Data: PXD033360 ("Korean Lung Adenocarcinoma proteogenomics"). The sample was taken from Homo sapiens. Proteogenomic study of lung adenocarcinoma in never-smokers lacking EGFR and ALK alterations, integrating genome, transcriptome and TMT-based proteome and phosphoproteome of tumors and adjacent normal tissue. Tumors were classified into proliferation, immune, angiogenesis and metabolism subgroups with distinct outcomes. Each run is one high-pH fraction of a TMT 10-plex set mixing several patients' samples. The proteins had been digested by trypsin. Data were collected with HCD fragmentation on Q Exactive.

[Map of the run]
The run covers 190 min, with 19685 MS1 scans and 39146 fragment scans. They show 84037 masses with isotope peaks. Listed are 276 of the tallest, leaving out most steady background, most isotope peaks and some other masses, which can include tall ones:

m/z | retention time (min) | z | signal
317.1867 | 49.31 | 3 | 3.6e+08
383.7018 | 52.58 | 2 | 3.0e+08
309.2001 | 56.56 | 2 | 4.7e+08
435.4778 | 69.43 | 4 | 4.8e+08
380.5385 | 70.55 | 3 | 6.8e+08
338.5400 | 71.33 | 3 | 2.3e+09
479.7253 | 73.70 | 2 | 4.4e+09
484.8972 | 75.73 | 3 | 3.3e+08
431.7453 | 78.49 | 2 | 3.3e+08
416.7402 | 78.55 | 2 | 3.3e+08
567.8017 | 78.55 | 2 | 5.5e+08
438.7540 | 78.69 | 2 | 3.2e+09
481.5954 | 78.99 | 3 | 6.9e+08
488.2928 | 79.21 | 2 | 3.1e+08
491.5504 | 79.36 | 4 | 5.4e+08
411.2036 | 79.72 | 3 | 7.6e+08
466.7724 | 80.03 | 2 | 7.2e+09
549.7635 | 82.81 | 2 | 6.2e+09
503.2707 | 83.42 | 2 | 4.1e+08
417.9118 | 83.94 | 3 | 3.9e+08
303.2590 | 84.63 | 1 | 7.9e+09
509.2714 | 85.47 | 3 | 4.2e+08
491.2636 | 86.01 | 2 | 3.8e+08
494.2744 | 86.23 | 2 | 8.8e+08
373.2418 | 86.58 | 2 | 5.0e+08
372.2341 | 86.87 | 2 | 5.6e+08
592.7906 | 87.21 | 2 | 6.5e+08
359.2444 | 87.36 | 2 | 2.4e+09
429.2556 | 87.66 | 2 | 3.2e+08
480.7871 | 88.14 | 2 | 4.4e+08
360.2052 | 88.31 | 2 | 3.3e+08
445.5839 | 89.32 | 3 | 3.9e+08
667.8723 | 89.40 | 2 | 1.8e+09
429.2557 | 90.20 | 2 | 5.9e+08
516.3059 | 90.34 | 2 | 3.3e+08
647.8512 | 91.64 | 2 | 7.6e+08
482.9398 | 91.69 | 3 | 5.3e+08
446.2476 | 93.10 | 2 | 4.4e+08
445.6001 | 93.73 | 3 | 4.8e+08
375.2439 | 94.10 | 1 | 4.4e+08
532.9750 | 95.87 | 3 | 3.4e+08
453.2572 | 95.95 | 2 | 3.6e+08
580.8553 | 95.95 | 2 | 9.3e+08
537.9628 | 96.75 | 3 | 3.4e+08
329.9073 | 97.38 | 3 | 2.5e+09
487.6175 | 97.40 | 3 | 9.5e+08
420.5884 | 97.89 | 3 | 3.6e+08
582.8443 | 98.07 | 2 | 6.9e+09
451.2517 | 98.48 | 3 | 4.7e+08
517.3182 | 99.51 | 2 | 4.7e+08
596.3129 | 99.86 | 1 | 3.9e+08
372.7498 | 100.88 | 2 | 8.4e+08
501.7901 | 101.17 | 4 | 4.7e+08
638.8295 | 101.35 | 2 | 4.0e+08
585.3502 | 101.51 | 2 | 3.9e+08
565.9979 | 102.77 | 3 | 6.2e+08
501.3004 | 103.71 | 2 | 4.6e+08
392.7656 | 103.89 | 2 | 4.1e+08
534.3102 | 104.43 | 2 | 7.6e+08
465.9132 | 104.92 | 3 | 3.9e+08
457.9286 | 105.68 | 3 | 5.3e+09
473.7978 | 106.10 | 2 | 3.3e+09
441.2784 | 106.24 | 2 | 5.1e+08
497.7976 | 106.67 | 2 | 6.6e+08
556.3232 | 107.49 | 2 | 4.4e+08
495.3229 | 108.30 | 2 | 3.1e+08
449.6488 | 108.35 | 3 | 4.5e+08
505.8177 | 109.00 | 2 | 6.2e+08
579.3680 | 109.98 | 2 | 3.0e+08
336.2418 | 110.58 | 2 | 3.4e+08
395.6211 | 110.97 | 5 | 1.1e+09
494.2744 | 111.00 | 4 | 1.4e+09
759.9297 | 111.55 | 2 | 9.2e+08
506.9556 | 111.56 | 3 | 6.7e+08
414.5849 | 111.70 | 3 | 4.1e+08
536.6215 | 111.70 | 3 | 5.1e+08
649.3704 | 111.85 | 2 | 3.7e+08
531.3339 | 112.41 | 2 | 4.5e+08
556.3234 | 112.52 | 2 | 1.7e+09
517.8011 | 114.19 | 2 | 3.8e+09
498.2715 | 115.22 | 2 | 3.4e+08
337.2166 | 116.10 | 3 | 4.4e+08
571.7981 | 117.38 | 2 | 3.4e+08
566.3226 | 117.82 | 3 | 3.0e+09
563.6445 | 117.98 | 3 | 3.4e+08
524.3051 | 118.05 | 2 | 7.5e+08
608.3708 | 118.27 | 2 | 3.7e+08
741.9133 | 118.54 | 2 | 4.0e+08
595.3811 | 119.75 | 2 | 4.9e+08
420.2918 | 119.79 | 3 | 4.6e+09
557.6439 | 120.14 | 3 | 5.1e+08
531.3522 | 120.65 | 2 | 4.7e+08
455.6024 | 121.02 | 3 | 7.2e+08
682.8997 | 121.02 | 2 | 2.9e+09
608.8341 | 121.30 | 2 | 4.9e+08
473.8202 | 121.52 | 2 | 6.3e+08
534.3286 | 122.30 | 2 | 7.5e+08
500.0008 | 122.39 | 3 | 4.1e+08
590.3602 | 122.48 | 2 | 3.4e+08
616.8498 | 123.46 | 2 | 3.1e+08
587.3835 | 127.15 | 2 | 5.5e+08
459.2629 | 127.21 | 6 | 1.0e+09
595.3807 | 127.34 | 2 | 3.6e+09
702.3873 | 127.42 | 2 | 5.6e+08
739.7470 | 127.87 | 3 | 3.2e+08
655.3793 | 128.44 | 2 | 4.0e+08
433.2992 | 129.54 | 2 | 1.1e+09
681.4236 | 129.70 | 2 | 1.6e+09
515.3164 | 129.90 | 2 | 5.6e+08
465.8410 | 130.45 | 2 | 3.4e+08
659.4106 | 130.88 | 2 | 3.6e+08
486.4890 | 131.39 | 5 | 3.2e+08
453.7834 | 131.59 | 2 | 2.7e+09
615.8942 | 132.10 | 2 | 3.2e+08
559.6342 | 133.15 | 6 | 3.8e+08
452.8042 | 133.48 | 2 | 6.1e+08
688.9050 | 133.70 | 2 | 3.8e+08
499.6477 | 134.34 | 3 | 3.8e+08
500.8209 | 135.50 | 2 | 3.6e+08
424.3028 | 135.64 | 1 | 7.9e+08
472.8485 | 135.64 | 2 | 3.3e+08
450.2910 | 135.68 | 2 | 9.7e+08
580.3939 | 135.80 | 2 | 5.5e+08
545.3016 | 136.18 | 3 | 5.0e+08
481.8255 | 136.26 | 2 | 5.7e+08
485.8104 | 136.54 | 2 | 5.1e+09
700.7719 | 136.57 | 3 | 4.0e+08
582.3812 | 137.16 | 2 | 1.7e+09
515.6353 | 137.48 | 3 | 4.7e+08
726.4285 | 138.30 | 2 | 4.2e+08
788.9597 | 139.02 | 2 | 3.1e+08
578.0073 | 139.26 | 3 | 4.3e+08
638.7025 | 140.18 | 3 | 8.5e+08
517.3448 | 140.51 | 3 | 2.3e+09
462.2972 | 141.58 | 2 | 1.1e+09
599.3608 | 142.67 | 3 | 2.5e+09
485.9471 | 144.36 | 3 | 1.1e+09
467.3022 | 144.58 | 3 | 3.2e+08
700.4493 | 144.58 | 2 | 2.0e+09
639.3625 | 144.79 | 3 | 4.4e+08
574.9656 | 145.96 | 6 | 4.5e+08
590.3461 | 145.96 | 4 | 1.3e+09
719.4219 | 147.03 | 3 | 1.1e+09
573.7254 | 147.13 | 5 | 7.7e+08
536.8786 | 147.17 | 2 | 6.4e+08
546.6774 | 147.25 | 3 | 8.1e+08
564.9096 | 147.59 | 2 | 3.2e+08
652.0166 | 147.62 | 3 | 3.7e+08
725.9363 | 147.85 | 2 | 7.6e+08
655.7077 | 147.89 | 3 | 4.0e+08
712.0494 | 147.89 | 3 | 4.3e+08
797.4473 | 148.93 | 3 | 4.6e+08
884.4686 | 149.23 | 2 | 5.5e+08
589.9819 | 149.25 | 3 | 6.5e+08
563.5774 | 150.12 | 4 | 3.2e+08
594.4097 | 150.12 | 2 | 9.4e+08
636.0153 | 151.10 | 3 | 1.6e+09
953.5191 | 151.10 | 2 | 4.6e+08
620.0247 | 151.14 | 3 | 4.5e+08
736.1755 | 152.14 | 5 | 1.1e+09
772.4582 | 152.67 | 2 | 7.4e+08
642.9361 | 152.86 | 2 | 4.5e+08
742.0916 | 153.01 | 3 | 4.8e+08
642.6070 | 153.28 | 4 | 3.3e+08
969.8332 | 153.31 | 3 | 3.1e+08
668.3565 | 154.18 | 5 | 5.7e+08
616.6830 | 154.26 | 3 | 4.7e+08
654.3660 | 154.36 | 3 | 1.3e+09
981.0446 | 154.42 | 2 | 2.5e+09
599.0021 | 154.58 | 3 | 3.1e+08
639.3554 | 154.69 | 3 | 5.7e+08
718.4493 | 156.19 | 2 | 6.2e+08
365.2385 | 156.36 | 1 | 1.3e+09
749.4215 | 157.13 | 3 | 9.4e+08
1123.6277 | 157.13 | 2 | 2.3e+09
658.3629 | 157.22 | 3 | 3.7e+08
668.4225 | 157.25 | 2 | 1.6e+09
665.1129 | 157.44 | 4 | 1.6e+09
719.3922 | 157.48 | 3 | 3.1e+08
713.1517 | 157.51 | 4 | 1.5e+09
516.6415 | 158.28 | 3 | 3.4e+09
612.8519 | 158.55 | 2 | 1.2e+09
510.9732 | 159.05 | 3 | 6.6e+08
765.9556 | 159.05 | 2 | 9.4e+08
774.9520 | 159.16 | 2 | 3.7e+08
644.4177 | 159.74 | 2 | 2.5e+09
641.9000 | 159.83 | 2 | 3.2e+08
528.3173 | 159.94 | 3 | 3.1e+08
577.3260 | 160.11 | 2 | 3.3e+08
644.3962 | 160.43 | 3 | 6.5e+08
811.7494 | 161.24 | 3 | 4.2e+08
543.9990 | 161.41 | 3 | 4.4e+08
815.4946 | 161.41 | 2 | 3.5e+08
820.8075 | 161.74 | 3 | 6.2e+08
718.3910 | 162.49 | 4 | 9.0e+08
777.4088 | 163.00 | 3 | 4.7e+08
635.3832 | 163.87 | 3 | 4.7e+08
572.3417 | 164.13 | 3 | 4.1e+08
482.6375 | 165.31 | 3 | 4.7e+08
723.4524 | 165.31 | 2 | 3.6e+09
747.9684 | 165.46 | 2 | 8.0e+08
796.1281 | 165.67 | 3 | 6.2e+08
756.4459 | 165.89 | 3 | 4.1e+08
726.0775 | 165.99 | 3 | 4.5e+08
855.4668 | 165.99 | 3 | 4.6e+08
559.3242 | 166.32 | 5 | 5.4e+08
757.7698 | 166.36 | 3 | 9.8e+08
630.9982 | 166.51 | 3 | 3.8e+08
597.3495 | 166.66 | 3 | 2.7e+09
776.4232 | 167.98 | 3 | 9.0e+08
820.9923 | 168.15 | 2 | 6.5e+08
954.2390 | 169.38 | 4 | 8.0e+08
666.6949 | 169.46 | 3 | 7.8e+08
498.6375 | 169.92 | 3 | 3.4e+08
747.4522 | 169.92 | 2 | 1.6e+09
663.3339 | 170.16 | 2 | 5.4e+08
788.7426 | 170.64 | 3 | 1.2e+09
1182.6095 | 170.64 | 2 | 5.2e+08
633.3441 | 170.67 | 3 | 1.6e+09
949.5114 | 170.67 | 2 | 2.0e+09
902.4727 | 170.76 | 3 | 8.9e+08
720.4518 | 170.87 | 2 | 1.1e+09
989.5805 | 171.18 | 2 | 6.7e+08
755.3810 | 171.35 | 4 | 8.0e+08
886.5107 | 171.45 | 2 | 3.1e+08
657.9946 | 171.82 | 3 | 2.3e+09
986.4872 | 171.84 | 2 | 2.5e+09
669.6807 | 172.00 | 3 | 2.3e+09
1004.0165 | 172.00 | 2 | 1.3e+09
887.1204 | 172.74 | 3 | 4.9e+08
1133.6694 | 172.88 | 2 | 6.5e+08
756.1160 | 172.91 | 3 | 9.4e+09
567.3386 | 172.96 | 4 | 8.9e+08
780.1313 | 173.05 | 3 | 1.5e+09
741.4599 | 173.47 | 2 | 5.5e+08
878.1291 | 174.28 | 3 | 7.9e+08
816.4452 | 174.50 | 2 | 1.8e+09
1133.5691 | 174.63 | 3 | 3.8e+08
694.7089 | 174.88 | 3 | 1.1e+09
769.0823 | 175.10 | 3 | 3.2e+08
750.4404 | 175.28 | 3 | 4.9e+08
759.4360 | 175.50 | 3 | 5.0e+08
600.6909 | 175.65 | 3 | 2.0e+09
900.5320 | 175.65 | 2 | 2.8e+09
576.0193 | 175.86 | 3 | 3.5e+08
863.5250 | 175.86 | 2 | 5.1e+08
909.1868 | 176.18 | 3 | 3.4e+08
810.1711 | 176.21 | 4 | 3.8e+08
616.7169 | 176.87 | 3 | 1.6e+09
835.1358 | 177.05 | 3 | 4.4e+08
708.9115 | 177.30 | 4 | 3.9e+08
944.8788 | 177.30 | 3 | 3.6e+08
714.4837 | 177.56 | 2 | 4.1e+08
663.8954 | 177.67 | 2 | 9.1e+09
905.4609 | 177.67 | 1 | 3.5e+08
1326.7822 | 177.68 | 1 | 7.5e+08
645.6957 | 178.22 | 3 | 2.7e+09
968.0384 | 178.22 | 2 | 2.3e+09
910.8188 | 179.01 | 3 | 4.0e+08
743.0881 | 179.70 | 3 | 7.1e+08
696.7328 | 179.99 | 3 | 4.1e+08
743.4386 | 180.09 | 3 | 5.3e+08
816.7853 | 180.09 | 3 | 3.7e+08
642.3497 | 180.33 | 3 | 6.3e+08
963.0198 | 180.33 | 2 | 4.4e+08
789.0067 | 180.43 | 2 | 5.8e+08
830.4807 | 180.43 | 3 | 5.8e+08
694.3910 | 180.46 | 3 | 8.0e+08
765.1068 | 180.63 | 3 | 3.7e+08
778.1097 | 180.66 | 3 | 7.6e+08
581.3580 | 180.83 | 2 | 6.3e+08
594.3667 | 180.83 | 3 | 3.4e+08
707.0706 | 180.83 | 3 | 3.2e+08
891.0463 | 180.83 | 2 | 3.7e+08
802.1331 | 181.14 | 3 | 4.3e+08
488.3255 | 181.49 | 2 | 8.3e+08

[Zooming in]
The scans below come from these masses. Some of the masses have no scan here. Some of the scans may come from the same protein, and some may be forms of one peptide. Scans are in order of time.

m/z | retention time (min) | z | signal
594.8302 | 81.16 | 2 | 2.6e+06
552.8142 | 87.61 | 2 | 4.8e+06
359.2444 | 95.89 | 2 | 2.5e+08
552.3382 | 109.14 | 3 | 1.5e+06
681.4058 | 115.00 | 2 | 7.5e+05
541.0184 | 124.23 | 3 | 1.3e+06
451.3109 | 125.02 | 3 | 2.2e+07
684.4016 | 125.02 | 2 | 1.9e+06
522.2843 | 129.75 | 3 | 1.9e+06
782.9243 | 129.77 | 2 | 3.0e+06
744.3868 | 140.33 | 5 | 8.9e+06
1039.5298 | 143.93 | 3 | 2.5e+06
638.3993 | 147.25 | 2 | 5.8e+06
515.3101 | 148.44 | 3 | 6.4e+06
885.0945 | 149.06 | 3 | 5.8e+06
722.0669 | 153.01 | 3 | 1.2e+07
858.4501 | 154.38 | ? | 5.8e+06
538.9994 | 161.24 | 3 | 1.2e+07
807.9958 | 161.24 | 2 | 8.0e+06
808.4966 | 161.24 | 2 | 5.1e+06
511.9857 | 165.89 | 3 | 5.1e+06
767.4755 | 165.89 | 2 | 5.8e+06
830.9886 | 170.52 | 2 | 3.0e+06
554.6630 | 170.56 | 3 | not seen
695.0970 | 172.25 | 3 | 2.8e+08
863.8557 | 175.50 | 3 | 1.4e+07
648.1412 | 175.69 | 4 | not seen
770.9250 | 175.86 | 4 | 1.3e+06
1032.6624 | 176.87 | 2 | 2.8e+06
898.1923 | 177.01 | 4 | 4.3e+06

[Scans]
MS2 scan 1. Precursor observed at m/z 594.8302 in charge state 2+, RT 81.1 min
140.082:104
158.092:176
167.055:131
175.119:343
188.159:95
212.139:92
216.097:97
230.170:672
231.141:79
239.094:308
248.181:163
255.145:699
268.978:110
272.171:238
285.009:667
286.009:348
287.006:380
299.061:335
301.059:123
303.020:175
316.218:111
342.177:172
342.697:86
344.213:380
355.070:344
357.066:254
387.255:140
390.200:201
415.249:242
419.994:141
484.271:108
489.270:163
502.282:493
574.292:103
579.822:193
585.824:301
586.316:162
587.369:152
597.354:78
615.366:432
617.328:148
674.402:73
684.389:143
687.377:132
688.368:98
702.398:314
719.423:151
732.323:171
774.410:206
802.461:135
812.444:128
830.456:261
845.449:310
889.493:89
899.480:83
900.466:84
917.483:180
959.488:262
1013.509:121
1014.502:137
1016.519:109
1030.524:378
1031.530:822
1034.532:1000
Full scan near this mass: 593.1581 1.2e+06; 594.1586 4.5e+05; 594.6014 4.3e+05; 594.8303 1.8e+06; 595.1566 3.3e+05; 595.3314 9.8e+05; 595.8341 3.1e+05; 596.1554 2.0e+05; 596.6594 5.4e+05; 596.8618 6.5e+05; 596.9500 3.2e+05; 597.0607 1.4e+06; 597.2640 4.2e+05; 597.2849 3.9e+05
Proposed sequence: (+229.16)-NASLSQSPR
Probability correct: 99%
Alternatives: none close
Ion assignments: y1-NH3 158.092, y1 175.119, whole tag 230.170, y2-NH3 255.145, y2 272.171, a1 316.218, y3-NH3 342.177, b1 344.213, a2 387.255, b2 415.249, b3-H2O 484.271, b3 502.282, y5 574.292, precursor-H2O 2+ 585.824, precursor-NH3 2+ 586.316, a4 587.369, b4-H2O 597.354, b4 615.366, a5 674.402, b5-H2O 684.389, y6 687.377, b5 702.398, y7 774.410, a6 802.461, b6-H2O 812.444, b6 830.456, y8 845.449, a7 889.493, b7-H2O 899.480, b7-NH3 900.466, b7 917.483

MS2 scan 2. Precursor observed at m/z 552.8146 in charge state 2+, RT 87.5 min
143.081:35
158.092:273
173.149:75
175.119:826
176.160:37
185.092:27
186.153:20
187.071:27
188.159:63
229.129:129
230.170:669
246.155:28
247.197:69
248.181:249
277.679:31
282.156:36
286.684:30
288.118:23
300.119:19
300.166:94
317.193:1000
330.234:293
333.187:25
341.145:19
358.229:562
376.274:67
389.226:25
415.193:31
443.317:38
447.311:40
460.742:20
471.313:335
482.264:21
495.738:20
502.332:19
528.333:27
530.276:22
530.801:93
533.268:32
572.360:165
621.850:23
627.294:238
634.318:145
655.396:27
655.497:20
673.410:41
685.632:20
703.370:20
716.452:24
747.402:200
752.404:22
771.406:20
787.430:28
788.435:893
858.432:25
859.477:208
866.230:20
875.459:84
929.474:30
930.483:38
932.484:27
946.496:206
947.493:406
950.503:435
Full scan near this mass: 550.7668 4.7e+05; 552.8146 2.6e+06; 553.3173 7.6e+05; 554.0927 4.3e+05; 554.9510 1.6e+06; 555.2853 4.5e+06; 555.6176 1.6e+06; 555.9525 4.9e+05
Proposed sequence: (+229.16)-QLTTDAAR
Probability correct: 99%
Alternatives: none close
Ion assignments: int. AA 143.081, y1-NH3 158.092, y1 175.119, int. DA 187.071, y2-NH3 229.129, whole tag 230.170, y2 246.155, int. TDA 288.118, y3-NH3 300.166, y3 317.193, a1 330.234, b1 358.229, y4-NH3 415.193, a2 443.317, b2 471.313, y5 533.268, b3 572.360, y6 634.318, b4-H2O 655.396, b4 673.410, y7 747.402, b5-NH3 771.406, b5 788.435, b6 859.477

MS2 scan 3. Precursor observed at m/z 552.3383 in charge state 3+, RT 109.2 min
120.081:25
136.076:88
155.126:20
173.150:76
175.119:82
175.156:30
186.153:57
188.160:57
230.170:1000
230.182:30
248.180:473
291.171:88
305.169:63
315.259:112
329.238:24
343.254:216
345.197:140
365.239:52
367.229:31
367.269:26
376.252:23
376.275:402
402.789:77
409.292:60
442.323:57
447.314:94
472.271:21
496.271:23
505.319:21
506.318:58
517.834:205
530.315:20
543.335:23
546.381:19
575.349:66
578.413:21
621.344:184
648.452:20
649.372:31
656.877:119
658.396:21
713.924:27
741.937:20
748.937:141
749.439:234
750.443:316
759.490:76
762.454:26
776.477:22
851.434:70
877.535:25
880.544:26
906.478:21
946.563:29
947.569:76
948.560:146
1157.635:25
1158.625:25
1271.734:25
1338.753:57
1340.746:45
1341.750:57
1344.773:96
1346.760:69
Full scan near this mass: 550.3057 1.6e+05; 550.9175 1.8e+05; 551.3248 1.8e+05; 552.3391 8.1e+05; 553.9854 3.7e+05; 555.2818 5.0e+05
Proposed sequence: (+229.16)-LYDTEAK(+229.16)K(+229.16)
Probability correct: 99%
Alternatives: none close
Ion assignments: immonium Y 136.076, whole tag 230.170, a1 315.259, b1 343.254, y2 2+ 367.269, y1 376.275, y3 2+ 402.789, b2 506.318, y5 2+ 517.834, y6 2+ 575.349, b3 621.344, y7 2+ 656.877, b5 851.434

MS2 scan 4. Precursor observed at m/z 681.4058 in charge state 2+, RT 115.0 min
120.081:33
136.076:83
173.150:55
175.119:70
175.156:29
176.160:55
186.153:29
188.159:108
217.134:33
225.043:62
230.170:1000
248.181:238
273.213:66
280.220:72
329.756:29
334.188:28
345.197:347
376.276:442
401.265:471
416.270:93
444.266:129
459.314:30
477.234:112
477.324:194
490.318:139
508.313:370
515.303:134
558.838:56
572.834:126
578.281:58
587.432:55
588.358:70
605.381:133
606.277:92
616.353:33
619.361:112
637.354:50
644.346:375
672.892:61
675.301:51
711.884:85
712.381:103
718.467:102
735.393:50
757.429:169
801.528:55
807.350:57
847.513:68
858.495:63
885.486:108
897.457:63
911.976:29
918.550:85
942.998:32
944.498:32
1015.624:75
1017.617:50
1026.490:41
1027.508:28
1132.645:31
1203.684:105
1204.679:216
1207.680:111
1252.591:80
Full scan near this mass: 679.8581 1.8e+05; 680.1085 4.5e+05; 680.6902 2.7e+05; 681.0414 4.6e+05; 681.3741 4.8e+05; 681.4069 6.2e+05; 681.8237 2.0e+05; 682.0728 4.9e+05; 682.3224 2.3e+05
Proposed sequence: (+229.16)-DVAEIQTK(+229.16)
Probability correct: 99%
Alternatives: none close
Ion assignments: whole tag 230.170, b1 345.197, y1 376.276, a2 416.270, b2 444.266, y2-H2O 459.314, y2 477.324, b3 515.303, y3-NH3 588.358, y3 605.381, a4 616.353, b4 644.346, precursor-NH3 2+ 672.892, y4 718.467, b5 757.429, y5 847.513, b6 885.486, y6 918.550, y7 1017.617
Probable co-eluting peptide: (+229.16)-K(+229.16)VDVDEYDENK(+229.16) (3+), giving y2 490.318, y3 619.361, b3 801.528, y5 897.457, b5 1015.624, y6 1026.490

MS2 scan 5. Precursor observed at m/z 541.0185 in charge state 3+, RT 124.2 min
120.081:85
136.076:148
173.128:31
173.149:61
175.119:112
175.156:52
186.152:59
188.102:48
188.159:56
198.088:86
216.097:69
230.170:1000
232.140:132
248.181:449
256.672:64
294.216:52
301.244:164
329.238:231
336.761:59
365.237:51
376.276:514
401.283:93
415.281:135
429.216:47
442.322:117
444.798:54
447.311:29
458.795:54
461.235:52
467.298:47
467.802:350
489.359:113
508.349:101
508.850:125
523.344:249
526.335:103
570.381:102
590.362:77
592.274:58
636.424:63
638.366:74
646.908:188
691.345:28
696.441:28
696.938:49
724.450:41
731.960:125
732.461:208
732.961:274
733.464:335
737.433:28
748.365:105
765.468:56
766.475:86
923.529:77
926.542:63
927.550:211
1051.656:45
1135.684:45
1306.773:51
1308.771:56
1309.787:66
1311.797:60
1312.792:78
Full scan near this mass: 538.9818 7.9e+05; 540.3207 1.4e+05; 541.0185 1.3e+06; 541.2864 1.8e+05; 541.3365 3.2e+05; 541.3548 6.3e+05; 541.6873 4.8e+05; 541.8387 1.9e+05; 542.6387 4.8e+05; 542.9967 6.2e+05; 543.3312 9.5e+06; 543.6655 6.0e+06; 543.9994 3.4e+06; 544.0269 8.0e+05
Proposed sequence: (+229.16)-VLQGFNK(+229.16)K(+229.16)
Probability correct: 95%
Alternatives: none close
Ion assignments: immonium F 120.081, whole tag 230.170, a1 301.244, b1 329.238, y1 376.276, b2 442.322, y5 2+ 526.335, b3 570.381, y6 2+ 590.362, y7 2+ 646.908, y5 1051.656

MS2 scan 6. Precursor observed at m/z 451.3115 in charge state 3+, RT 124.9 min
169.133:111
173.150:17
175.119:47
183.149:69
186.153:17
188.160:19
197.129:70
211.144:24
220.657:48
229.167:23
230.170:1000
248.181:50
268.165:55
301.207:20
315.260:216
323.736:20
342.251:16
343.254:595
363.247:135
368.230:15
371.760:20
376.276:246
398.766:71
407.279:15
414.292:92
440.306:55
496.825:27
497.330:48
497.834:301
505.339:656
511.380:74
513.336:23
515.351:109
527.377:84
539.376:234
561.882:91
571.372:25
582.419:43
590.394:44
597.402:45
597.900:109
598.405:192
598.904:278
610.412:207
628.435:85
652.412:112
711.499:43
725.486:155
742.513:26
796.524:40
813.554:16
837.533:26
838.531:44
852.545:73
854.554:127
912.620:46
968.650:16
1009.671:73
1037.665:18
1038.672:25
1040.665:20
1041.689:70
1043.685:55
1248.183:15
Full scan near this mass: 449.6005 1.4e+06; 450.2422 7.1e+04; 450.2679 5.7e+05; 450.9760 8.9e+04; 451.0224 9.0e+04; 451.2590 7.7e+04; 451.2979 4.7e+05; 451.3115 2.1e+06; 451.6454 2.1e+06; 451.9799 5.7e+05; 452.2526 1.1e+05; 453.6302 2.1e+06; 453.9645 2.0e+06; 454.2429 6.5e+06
Proposed sequence: (+229.16)-LPVAPLRK(+229.16)
Probability correct: 99%
Alternatives: none close
Ion assignments: int. PV-CO 169.133, int. PL-CO 183.149, int. PV 197.129, int. PL 211.144, whole tag 230.170, int. PVA 268.165, a1 315.260, b1 343.254, y4-NH3 2+ 363.247, y4 2+ 371.760, y1 376.276, y5-NH3 2+ 398.766, y5 2+ 407.279, b2 440.306, y7-NH3 2+ 496.825, y7 2+ 505.339, a3 511.380, y2-NH3 515.351, b3 539.376, a4 582.419, b4 610.412, y3-NH3 628.435, y4-NH3 725.486, y4 742.513, y5-NH3 796.524, y5 813.554, y6 912.620, y7 1009.671

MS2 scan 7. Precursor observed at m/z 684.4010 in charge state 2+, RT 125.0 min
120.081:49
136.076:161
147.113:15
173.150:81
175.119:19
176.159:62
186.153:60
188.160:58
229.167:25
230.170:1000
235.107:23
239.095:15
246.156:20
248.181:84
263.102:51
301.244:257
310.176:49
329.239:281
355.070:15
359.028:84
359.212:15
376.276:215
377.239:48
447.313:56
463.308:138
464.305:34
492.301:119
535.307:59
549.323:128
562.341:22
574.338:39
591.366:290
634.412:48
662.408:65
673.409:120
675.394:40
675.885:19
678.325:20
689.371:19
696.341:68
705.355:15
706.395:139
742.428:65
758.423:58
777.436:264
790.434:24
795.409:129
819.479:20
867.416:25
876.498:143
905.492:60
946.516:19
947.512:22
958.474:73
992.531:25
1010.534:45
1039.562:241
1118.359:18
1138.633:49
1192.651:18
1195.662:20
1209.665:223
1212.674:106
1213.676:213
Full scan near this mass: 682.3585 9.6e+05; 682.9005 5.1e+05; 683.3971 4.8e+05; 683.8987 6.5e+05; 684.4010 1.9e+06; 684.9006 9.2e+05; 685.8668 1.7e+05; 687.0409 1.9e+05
Proposed sequence: (+229.16)-VYGLDQSK(+229.16)
Probability correct: 99%
Alternatives: none close
Ion assignments: immonium Y 136.076, whole tag 230.170, a1 301.244, b1 329.239, y1 376.276, y2 463.308, a2 464.305, b2 492.301, b3 549.323, y3-NH3 574.338, y3 591.366, a4 634.412, b4 662.408, precursor-H2O 2+ 675.394, precursor-NH3 2+ 675.885, y4-NH3 689.371, y4 706.395, b5 777.436, y5 819.479, y6 876.498, b6 905.492, b7 992.531, y7 1039.562

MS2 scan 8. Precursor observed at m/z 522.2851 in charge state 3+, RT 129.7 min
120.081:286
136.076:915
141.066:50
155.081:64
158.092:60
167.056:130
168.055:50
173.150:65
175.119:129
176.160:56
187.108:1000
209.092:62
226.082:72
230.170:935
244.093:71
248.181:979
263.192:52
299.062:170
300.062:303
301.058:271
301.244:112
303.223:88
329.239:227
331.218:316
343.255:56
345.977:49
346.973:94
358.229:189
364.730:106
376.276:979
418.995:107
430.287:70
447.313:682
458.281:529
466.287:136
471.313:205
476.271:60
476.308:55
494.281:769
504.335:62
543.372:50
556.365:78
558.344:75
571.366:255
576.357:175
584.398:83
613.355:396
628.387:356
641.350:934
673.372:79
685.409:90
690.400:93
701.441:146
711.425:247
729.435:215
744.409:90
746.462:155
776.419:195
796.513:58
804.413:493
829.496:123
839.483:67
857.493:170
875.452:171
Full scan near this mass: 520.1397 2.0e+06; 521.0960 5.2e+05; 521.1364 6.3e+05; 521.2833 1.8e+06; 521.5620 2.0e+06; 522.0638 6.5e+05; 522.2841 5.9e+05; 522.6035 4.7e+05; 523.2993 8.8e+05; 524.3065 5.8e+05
Proposed sequence: (+229.16)-TYFYANEAK(+229.16)
Probability correct: 99%
Alternatives: none close
Ion assignments: immonium F 120.081, immonium Y 136.076, int. NE-H2O 226.082, whole tag 230.170, int. NE 244.093, a1 303.223, b1 331.218, y1 376.276, y2-NH3 430.287, y2 447.313, a2 466.287, b2-H2O 476.271, b2 494.281, y3-H2O 558.344, y3 576.357, a3 613.355, b3 641.350, y4-NH3 673.372, y4 690.400, y5-NH3 744.409, a4 776.419, b4 804.413, b5 875.452

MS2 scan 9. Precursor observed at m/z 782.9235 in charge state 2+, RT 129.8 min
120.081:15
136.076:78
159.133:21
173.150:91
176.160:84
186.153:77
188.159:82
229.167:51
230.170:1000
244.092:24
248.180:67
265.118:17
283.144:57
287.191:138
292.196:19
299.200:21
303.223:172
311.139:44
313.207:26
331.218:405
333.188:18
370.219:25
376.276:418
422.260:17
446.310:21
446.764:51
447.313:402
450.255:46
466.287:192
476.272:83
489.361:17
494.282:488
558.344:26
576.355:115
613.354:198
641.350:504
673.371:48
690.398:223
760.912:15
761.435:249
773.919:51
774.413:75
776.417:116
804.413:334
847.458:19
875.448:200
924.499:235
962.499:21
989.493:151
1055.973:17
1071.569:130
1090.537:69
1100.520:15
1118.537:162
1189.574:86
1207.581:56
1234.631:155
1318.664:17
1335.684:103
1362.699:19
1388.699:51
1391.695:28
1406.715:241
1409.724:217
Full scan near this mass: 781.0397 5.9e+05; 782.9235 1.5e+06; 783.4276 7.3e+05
Same neutral mass as scan 8, in a different charge state and at about the same time. Shared peaks include scan 8's b2, b3, b4, b5, y1, y2, y3 and y4.
Proposed sequence: (+229.16)-TYFYANEAK(+229.16)
Probability correct: 99%
Alternatives: none close
Ion assignments: immonium F 120.081, immonium Y 136.076, whole tag 230.170, int. NE 244.092, int. YF-CO 283.144, a1 303.223, int. YF 311.139, b1 331.218, y1 376.276, y2 447.313, a2 466.287, b2-H2O 476.272, b2 494.282, y3-H2O 558.344, y3 576.355, a3 613.354, b3 641.350, y4-NH3 673.371, y4 690.398, y5 761.435, precursor-H2O 2+ 773.919, precursor-NH3 2+ 774.413, a4 776.417, b4 804.413, a5 847.458, b5 875.448, y6 924.499, b6 989.493, y7 1071.569, a7 1090.537, b7-H2O 1100.520, b7 1118.537, b8 1189.574, y8 1234.631

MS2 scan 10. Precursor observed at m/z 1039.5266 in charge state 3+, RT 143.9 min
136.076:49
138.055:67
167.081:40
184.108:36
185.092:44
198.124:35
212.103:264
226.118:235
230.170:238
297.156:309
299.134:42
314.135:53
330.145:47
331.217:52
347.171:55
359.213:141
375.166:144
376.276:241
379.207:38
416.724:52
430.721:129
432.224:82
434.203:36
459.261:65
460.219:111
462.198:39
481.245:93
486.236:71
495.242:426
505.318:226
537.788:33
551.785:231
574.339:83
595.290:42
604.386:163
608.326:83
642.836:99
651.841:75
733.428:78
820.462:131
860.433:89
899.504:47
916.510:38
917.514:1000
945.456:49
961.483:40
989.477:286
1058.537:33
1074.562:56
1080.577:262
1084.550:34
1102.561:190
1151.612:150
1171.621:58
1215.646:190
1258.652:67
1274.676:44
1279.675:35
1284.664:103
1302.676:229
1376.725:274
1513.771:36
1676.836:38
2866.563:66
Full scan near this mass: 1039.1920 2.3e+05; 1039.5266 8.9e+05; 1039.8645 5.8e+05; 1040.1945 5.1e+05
Proposed sequence: (+229.16)-EPTM(+15.99)YGEILSPNYPQAYPSEVEK(+229.16)
Probability correct: 90%
Alternatives: (+229.16)-EP(+15.99)TMYGEILSPNYPQAYPSEVEK(+229.16), 5%
Positional isomers that this scan does not fully resolve.
Ion assignments for the leading candidate: immonium Y 136.076, whole tag 230.170, int. PQA 297.156, int. SPN 299.134, int. PSE 314.135, a1 331.217, b1 359.213, int. PNY 375.166, y1 376.276, y6 2+ 459.261, int. YPQA 460.219, int. SPNY 462.198, y2 505.318, y3 604.386, y4 733.428, y5 820.462, b6-CH4SO 860.433, y6-H2O 899.504, y6 917.514, b7-CH4SO 989.477, y7 1080.577, b8-CH4SO 1102.561, y8 1151.612, b9-CH4SO 1215.646, y9 1279.675, b10-CH4SO 1302.676, y10 1376.725, b12-CH4SO 1513.771, b13-CH4SO 1676.836

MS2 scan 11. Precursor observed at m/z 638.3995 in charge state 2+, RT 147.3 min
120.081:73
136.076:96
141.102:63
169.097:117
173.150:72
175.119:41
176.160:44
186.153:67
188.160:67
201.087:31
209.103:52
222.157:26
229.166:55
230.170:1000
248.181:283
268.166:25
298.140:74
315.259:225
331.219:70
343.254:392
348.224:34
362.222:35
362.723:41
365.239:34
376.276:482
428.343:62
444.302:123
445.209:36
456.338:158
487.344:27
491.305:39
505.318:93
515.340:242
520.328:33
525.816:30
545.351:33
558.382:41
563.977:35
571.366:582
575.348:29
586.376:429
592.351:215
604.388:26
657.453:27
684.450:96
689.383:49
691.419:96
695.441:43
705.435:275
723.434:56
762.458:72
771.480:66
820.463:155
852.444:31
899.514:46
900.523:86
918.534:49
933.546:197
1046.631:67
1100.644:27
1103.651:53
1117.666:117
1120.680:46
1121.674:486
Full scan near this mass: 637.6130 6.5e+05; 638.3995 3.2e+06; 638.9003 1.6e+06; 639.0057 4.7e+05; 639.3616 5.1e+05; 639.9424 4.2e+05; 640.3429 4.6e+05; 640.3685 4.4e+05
Proposed sequence: (+229.16)-ILDLSEK(+229.16)
Probability correct: 50%
Alternatives: (+229.16)-LIDLSEK(+229.16), 30%; (+229.16)-LIDISEK(+229.16), 15%
These differ only by I and L, which have the same mass.
Ion assignments for the leading candidate: whole tag 230.170, a1 315.259, b1 343.254, y1 376.276, a2 428.343, b2 456.338, y2 505.318, b3 571.366, y3 592.351, b4 684.450, y4 705.435, b5 771.480, y5 820.463, b6 900.523, y6 933.546

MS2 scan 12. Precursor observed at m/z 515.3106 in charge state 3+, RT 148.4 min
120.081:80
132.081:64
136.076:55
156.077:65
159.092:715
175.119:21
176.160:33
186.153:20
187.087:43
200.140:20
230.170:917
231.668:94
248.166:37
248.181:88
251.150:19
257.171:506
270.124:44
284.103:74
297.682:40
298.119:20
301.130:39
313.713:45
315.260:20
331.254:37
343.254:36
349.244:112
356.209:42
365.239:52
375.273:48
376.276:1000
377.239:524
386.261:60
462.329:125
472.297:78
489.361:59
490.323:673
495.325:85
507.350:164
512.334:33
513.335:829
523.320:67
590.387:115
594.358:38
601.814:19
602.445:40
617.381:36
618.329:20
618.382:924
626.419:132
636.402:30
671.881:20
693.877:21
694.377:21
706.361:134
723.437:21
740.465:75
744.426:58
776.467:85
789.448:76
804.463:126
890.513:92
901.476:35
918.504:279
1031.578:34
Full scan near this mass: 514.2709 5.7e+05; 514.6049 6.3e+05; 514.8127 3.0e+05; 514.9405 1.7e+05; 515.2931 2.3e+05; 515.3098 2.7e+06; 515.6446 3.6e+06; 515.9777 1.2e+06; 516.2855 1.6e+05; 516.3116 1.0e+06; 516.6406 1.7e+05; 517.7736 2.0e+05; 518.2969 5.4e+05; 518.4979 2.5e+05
Proposed sequence: (+229.16)-FIQWNIHK(+229.16)
Probability correct: 99%
Alternatives: none close
Ion assignments: immonium F 120.081, immonium W 159.092, whole tag 230.170, int. IH 251.150, y2 2+ 257.171, int. WN 301.130, y3 2+ 313.713, a1 349.244, y1 376.276, b1 377.239, a2 462.329, b2 490.323, y2-H2O 495.325, y2 513.335, a3 590.387, b3 618.382, y3 626.419, y4-NH3 723.437, y4 740.465, a4 776.467, b4 804.463, a5 890.513, b5-NH3 901.476, b5 918.504

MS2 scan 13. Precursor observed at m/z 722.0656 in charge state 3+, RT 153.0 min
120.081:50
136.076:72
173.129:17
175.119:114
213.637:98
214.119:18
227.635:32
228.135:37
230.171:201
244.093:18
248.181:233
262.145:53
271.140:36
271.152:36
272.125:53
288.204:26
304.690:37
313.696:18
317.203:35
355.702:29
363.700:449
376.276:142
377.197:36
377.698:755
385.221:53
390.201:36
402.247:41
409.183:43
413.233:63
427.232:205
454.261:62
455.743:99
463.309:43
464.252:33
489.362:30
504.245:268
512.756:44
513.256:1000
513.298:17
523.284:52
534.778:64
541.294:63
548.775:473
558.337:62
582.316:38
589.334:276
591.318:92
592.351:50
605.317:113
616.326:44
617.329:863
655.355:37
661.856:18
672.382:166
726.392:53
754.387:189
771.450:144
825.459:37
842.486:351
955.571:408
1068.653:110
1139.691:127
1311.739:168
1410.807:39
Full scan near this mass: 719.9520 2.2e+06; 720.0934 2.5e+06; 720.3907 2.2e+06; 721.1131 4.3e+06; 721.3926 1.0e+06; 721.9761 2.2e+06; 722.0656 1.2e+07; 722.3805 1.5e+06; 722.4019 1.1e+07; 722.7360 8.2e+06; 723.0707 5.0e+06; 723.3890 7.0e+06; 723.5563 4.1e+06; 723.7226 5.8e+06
Proposed sequence: (+229.16)-C(+57.02)GGLHVGDAILAVNGVNLR
Probability correct: 99%
Alternatives: none close
Ion assignments: y1 175.119, int. VN 214.119, int. NL 228.135, whole tag 230.171, int. GDA 244.093, int. VNG 271.140, int. VGD 272.125, y2 288.204, b5 2+ 377.698, y3-NH3 385.221, b1 390.201, y3 402.247, int. HVGD 409.183, y8-NH3 2+ 413.233, b6 2+ 427.232, b7 2+ 455.743, b3 504.245, b8 2+ 513.256, b9 2+ 548.775, y5 558.337, a4 589.334, b10 2+ 605.317, b4 617.329, y6-NH3 655.355, b11 2+ 661.856, y6 672.382, a5 726.392, b5 754.387, y7 771.450, y8-NH3 825.459, y8 842.486, y9 955.571, y10 1068.653, y11 1139.691, y13 1311.739, y14 1410.807

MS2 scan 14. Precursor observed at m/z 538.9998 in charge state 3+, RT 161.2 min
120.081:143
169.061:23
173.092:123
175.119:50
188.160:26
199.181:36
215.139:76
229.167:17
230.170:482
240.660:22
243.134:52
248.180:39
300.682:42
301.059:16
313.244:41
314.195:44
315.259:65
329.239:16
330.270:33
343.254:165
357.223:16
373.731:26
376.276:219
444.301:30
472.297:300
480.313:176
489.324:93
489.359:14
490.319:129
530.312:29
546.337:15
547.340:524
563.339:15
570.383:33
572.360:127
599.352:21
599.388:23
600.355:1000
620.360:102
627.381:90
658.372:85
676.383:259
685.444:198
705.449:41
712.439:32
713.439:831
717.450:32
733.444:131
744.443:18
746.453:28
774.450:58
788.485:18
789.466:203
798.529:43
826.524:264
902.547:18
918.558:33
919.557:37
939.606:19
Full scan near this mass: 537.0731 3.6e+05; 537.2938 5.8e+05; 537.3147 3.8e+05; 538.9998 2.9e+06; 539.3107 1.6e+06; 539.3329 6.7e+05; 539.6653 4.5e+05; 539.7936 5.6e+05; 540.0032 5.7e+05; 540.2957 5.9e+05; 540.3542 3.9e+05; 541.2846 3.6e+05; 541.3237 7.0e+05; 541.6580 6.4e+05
Proposed sequence: (+229.16)-LEQLILEGNK(+229.16)
Probability correct: 99%
Alternatives: none close
Ion assignments: int. LE-CO 215.139, whole tag 230.170, int. LE 243.134, a1 315.259, b1 343.254, y1 376.276, a2 444.301, b2 472.297, y2 490.319, y3-NH3 530.312, y3 547.340, y8-H2O 2+ 563.339, b3 600.355, y4-H2O 658.372, y4 676.383, a4 685.444, b4 713.439, y5 789.466, a5 798.529, b5 826.524, y6 902.547, b6 939.606

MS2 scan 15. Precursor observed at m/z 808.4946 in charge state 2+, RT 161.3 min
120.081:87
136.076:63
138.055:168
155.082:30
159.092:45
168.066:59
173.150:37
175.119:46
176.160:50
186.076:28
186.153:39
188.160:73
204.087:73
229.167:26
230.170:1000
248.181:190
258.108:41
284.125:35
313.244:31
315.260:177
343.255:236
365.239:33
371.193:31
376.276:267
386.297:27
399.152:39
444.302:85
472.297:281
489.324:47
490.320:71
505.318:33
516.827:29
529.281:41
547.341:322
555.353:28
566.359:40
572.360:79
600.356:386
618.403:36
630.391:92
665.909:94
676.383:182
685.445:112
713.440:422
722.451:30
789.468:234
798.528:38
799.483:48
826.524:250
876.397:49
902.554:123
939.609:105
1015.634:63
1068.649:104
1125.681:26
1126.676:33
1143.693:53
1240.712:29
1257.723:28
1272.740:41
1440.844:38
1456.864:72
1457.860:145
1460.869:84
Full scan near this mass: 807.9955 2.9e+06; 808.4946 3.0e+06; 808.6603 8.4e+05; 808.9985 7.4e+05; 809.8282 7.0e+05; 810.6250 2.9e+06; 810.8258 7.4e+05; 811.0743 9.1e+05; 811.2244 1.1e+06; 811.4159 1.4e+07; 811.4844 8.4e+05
Proposed sequence: (+229.16)-LEQLILEGNK(+229.16) picked at isotope +1
Probability correct: 99%
Alternatives: none close
Ion assignments: whole tag 230.170, int. EQ 258.108, a1 315.260, b1 343.255, int. EQL 371.193, y1 376.276, a2 444.302, b2 472.297, y2 490.320, y3 547.341, b3 600.356, y4 676.383, a4 685.445, b4 713.440, y5 789.468, a5 798.528, precursor-NH3 2+ 799.483, b5 826.524, y6 902.554, b6 939.609, y7 1015.634, b7 1068.649, b8 1125.681, y8-NH3 1126.676, y8 1143.693, y9 1272.740

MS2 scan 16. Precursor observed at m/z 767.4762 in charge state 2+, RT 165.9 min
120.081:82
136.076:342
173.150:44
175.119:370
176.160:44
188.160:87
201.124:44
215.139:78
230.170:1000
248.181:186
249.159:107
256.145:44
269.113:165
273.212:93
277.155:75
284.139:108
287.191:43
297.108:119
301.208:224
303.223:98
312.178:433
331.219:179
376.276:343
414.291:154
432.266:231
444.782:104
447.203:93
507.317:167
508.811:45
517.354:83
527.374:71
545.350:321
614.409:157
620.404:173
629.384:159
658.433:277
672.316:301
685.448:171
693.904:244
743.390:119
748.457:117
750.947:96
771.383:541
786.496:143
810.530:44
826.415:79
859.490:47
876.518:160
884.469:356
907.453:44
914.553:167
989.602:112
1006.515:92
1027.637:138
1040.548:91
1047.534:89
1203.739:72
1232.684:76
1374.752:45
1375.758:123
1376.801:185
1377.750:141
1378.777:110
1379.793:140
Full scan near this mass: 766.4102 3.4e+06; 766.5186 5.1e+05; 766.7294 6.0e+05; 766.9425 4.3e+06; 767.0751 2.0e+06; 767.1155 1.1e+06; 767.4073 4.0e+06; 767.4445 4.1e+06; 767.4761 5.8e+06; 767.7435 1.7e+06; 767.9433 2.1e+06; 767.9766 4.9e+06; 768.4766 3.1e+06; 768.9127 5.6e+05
Proposed sequence: (+229.16)-TTLLQQLMK(+229.16)
Probability correct: 99%
Alternatives: none close
Ion assignments: whole tag 230.170, a1 303.223, b1 331.219, y1 376.276, b2 432.266, y2 507.317, a3 517.354, b3 545.350, y3 620.404, b4 658.433, y4 748.457, b5 786.496, y5-NH3 859.490, y5 876.518, b6 914.553, y6 989.602, b7 1027.637, y8 1203.739
Probable co-eluting peptide: (+229.16)-ALLSAPWYLNR (2+), giving y1 175.119, b2 414.291, b3 527.374, b4 614.409, b5 685.448, y8 1006.515, y10 1232.684

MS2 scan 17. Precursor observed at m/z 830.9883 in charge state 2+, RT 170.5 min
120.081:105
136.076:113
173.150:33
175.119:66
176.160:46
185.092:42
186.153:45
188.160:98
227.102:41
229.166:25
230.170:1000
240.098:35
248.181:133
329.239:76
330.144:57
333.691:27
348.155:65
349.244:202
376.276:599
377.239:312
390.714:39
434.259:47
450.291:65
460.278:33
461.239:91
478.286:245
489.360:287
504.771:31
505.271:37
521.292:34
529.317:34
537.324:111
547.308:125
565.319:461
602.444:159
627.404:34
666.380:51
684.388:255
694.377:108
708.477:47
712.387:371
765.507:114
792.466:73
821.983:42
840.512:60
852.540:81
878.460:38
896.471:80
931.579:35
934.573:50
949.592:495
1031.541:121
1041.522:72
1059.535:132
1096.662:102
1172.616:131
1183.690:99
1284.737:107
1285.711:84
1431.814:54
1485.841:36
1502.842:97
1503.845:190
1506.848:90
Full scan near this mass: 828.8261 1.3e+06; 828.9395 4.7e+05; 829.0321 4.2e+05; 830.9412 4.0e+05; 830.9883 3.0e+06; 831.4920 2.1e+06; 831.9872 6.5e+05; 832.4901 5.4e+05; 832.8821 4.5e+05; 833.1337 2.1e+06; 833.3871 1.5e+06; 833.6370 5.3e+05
Proposed sequence: (+229.16)-FTSFPSYLLK(+229.16)
Probability correct: 99%
Alternatives: none close
Ion assignments: immonium F 120.081, immonium Y 136.076, int. PS 185.092, whole tag 230.170, int. PSY-H2O 330.144, int. PSY 348.155, a1 349.244, y1 376.276, b1 377.239, a2 450.291, b2-H2O 460.278, int. PSYL 461.239, b2 478.286, y2 489.360, a3 537.324, b3-H2O 547.308, b3 565.319, y3 602.444, a4 684.388, b4-H2O 694.377, b4 712.387, y4 765.507, precursor-H2O 2+ 821.983, y5 852.540, b6-H2O 878.460, b6 896.471, y6-H2O 931.579, y6 949.592, a7 1031.541, b7-H2O 1041.522, b7 1059.535, y7 1096.662, b8 1172.616, y8 1183.690, y9 1284.737, b9 1285.711

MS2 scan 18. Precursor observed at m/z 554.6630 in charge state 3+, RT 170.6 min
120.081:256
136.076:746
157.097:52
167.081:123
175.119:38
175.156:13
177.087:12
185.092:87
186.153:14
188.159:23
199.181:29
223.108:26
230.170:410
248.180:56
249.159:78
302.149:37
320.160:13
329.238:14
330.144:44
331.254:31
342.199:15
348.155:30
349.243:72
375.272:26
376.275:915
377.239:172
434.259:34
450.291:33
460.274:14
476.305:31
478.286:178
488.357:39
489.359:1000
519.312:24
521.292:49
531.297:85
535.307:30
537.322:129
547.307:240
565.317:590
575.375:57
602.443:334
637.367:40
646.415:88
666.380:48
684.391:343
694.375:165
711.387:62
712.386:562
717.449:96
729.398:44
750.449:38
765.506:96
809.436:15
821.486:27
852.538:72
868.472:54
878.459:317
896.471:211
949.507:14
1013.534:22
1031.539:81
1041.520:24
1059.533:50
Proposed sequence: (+229.16)-FTSFPSYLLK(+229.16) picked at isotope +1
Probability correct: 99%
Alternatives: none close
Ion assignments: immonium F 120.081, immonium Y 136.076, int. PS-CO 157.097, int. PS-H2O 167.081, int. PS 185.092, whole tag 230.170, int. PSY-H2O 330.144, int. PSY 348.155, a1 349.243, y1 376.275, b1 377.239, a2 450.291, b2-H2O 460.274, b2 478.286, y2 489.359, a3 537.322, b3-H2O 547.307, b3 565.317, y3 602.443, a4 684.391, b4-H2O 694.375, b4 712.386, y4 765.506, b5 809.436, y5 852.538, a6 868.472, b6-H2O 878.459, b6 896.471, a7 1031.539, b7-H2O 1041.520, b7 1059.533

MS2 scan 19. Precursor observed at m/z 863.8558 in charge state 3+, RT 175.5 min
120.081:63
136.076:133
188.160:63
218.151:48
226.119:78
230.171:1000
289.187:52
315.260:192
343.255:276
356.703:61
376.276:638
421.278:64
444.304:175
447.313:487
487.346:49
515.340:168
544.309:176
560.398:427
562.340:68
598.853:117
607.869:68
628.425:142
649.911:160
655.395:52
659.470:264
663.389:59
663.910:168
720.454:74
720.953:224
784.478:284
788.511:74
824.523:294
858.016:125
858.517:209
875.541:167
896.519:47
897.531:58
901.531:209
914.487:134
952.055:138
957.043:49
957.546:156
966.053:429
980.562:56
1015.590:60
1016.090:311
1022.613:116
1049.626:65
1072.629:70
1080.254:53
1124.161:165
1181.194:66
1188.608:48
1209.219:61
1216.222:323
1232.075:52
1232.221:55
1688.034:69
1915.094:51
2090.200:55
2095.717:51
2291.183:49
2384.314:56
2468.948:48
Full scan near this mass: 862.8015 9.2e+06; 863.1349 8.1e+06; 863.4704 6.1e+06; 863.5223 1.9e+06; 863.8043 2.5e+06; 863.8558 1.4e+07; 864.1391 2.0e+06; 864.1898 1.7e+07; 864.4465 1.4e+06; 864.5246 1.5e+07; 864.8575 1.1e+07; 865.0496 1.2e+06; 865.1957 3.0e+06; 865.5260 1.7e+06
Proposed sequence: (+229.16)-LTALGRPQFLLQFSEVLAK(+229.16)
Probability correct: 99%
Alternatives: none close
Ion assignments: immonium F 120.081, int. PQ 226.119, whole tag 230.171, a1 315.260, b1 343.255, y1 376.276, b6 2+ 421.278, b2 444.304, y2 447.313, a3 487.346, b3 515.340, y3 560.398, b9-NH3 2+ 598.853, b4 628.425, b10-NH3 2+ 655.395, y4 659.470, b10 2+ 663.910, b11 2+ 720.454, b12 2+ 784.478, y5 788.511, b6-NH3 824.523, b13 2+ 858.016, y6-NH3 858.517, y6 875.541, b14 2+ 901.531, b15-H2O 2+ 957.043, b15-NH3 2+ 957.546, b15 2+ 966.053, b16 2+ 1015.590, y7 1022.613, b8-NH3 1049.626, y18 2+ 1124.161

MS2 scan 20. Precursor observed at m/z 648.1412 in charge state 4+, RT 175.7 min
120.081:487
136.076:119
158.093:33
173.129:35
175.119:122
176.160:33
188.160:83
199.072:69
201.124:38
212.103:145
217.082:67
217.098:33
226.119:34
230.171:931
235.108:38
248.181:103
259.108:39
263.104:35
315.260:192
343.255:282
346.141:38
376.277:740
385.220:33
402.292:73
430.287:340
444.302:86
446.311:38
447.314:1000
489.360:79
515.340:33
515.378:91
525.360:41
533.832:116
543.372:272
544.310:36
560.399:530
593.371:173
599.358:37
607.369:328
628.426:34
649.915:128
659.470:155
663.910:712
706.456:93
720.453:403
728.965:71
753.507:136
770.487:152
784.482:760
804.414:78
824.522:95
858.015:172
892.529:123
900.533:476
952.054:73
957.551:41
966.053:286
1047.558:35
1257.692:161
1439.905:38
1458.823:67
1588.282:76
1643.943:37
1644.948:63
The same neutral mass as scan 19, in a different charge state and at about the same time. Shared peaks include that scan's b11 2+, b12 2+, b13 2+, b15 2+, y1, y2, y3 and y4.
Proposed sequence: (+229.16)-LTALGRPQFLLQFSEVLAK(+229.16)
Probability correct: 99%
Alternatives: none close
Ion assignments: immonium F 120.081, int. SE-H2O 199.072, int. SE 217.082, int. FS-H2O 217.098, int. PQ 226.119, whole tag 230.171, int. FS 235.108, a1 315.260, b1 343.255, y1 376.277, y2-NH3 430.287, b2 444.302, y2 447.314, b3 515.340, b8 2+ 533.832, y3-NH3 543.372, y3 560.399, int. PQFLL 599.358, b9 2+ 607.369, b4 628.426, y4 659.470, b10 2+ 663.910, b11 2+ 720.453, b12 2+ 784.482, b6-NH3 824.522, b13 2+ 858.015, b14-H2O 2+ 892.529, b15 2+ 966.053, b11 1439.905

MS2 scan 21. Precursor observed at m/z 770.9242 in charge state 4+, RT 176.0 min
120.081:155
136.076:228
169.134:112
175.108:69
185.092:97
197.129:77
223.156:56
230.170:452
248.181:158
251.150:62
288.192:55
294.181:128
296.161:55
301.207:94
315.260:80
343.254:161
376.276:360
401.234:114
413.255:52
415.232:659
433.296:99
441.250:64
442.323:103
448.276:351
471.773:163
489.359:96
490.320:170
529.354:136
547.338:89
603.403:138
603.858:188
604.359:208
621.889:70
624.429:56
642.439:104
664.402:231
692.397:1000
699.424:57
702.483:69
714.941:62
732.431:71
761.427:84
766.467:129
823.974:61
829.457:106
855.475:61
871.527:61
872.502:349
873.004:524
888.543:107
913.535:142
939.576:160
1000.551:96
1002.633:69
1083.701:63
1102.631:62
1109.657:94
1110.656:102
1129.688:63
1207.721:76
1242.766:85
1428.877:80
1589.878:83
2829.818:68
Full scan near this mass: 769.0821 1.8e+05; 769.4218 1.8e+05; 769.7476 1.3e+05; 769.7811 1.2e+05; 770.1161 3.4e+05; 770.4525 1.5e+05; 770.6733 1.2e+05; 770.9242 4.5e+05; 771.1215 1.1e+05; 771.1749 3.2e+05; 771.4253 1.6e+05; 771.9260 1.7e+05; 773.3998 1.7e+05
Proposed sequence: (+229.16)-AFPFHLMFDPSMSVLQLGEGLRK(+229.16) picked at isotope +2
Probability correct: 99%
Alternatives: none close
Ion assignments: immonium F 120.081, int. PS 185.092, int. HL-CO 223.156, whole tag 230.170, int. HL 251.150, b1 301.207, y1 376.276, b5 2+ 415.232, b2 448.276, b6 2+ 471.773, y9 2+ 621.889, a4 664.402, b4 692.397, y4 702.483, y11 2+ 714.941, y13 2+ 823.974, b5 829.457, y6-NH3 871.527, y14 2+ 872.502, y14 2+ isotope 873.004, y6 888.543, y8 1129.688, y9 1242.766, y11 1428.877

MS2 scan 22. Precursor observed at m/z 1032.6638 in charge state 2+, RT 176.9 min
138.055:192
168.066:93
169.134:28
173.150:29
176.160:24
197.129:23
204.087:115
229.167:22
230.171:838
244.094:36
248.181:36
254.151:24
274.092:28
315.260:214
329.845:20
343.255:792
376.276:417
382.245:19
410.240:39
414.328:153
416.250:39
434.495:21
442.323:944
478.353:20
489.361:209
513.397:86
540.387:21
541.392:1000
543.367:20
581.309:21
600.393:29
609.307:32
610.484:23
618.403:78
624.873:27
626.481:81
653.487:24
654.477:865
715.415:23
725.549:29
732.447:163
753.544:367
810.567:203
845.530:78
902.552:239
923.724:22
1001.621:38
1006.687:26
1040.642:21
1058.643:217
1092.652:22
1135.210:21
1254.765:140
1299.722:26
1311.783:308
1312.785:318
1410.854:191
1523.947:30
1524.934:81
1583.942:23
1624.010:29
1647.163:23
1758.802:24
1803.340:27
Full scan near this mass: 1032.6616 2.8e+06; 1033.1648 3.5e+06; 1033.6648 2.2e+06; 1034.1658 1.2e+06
Proposed sequence: (+229.16)-LVVLVGPVGVGLNELK(+229.16)
Probability correct: 99%
Alternatives: none close
Ion assignments: int. PV-CO 169.134, int. PV 197.129, whole tag 230.171, int. NE 244.094, int. VGP 254.151, a1 315.260, b1 343.255, y1 376.276, int. PVGVG 410.240, a2 414.328, b2 442.323, y2 489.361, a3 513.397, b3 541.392, y3-H2O 600.393, y3 618.403, a4 626.481, b4 654.477, y4-NH3 715.415, a5 725.549, y4 732.447, b5 753.544, b6 810.567, y5 845.530, y6 902.552, y7 1001.621, b8 1006.687, y8-H2O 1040.642, y8 1058.643, y10 1254.765, y11 1311.783, y11 isotope 1312.785, y12 1410.854, y13 1523.947

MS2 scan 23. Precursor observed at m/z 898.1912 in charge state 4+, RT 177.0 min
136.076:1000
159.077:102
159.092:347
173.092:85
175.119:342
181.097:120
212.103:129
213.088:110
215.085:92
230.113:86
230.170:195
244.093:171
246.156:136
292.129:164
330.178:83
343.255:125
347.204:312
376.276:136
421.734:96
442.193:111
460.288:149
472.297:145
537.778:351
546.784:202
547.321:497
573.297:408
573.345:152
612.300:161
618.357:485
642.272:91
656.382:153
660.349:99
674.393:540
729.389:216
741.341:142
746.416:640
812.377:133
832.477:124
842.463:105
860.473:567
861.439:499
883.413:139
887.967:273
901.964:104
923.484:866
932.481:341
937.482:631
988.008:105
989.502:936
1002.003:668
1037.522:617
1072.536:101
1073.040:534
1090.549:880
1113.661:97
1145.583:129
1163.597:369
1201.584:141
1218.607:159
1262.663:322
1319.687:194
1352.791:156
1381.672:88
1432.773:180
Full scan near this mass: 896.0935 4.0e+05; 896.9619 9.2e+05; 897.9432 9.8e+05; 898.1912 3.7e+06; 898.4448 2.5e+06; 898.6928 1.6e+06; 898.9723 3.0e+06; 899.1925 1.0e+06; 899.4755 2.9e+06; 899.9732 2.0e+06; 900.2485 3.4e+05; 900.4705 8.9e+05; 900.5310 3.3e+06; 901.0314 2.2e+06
Proposed sequence: (+229.16)-LETTWMTAVGLSEM(+15.99)AAEAAYQTGADQASITAR
Probability correct: 99%
Alternatives: none close
Ion assignments: immonium Y 136.076, int. TG 159.077, immonium W 159.092, int. TA 173.092, y1 175.119, int. QT-H2O 212.103, int. QT 230.113, whole tag 230.170, int. DQ 244.093, y2 246.156, int. YQ 292.129, y3-NH3 330.178, b1 343.255, y3 347.204, y4 460.288, b2 472.297, y5 547.321, b3 573.345, y6 618.357, b4-H2O 656.382, b4 674.393, y7-NH3 729.389, y7 746.416, a5 832.477, b5-H2O 842.463, b5 860.473, y8 861.439, y9 932.481, y10 989.502, y11-H2O 1072.536, y11 1090.549, b8-H2O 1145.583, b8 1163.597, y12-NH3 1201.584, y12 1218.607, b9 1262.663, b10 1319.687, y13 1381.672, b11 1432.773

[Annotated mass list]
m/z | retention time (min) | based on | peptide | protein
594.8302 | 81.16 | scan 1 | (+229.16)-NASLSQSPR | WDR91
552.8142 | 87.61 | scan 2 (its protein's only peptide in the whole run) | (+229.16)-QLTTDAAR | MED8 (rests on one peptide)
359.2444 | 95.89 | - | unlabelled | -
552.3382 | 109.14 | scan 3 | (+229.16)-LYDTEAK(+229.16)K(+229.16) | WDR91
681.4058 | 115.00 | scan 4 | (+229.16)-DVAEIQTK(+229.16) | LRRK2
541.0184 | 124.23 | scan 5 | (+229.16)-VLQGFNK(+229.16)K(+229.16) | GOPC
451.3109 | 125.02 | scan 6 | (+229.16)-LPVAPLRK(+229.16) | C1S
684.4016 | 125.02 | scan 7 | (+229.16)-VYGLDQSK(+229.16) | HNRNPL
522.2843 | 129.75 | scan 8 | (+229.16)-TYFYANEAK(+229.16) | PRODH
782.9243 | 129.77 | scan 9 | (+229.16)-TYFYANEAK(+229.16) | PRODH
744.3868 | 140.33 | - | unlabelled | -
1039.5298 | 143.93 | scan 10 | (+229.16)-EPTM(+15.99)YGEILSPNYPQAYPSEVEK(+229.16) (site uncertain) | C1S
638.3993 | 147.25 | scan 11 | (+229.16)-ILDLSEK(+229.16) (I or L uncertain) | LRRK2 (or a close relative)
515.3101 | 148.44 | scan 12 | (+229.16)-FIQWNIHK(+229.16) | WDR91
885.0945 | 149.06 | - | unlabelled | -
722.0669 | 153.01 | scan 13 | (+229.16)-C(+57.02)GGLHVGDAILAVNGVNLR | GOPC
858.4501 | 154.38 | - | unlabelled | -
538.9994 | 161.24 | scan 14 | (+229.16)-LEQLILEGNK(+229.16) | LRRK2
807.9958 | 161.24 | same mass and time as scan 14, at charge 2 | (+229.16)-LEQLILEGNK(+229.16) | LRRK2
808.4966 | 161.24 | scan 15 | (+229.16)-LEQLILEGNK(+229.16) picked at isotope +1 | LRRK2
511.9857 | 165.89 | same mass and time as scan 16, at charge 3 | (+229.16)-TTLLQQLMK(+229.16) | LRRK2
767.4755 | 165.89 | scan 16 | (+229.16)-TTLLQQLMK(+229.16) | LRRK2
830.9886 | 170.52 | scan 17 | (+229.16)-FTSFPSYLLK(+229.16) | LRRK2
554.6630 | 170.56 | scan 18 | (+229.16)-FTSFPSYLLK(+229.16) picked at isotope +1 | LRRK2
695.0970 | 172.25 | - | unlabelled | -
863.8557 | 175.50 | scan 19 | (+229.16)-LTALGRPQFLLQFSEVLAK(+229.16) | PRODH
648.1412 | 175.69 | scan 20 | (+229.16)-LTALGRPQFLLQFSEVLAK(+229.16) | PRODH
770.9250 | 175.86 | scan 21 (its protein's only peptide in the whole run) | (+229.16)-AFPFHLMFDPSMSVLQLGEGLRK(+229.16) picked at isotope +2 | GUCY1A2 (rests on one peptide)
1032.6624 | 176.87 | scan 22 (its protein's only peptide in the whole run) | (+229.16)-LVVLVGPVGVGLNELK(+229.16) | MPP7 (rests on one peptide)
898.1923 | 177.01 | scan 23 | (+229.16)-LETTWMTAVGLSEM(+15.99)AAEAAYQTGADQASITAR | DIABLO

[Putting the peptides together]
- Scans 1, 3 and 12: 3 peptides of WD repeat-containing protein 91 (WDR91, A4D1P6). These scans cover residues 250-258, 477-484 and 628-635 of its 747 residues.
- Scans 4, 11, 14, 15, 16, 17 and 18: 5 peptides of Leucine-rich repeat serine/threonine-protein kinase 2 (LRRK2, Q5S007). These scans cover residues 640-647, 1047-1056, 1109-1118, 1234-1240 and 1348-1356 of its 2527 residues. 1 of the peptides could also come from a close relative.
- Scans 5 and 13: 2 peptides of Golgi-associated PDZ and coiled-coil motif-containing protein (GOPC, Q9HD26). These scans cover residues 327-345 and 417-424 of its 462 residues.
- Scans 6 and 10: 2 peptides of Complement C1s subcomponent (C1S, P09871). These scans cover residues 16-38 and 587-594 of its 688 residues.
- Scans 8, 9, 19 and 20: 2 peptides of Proline dehydrogenase 1, mitochondrial (PRODH, O43272). These scans cover residues 199-207 and 235-253 of its 600 residues.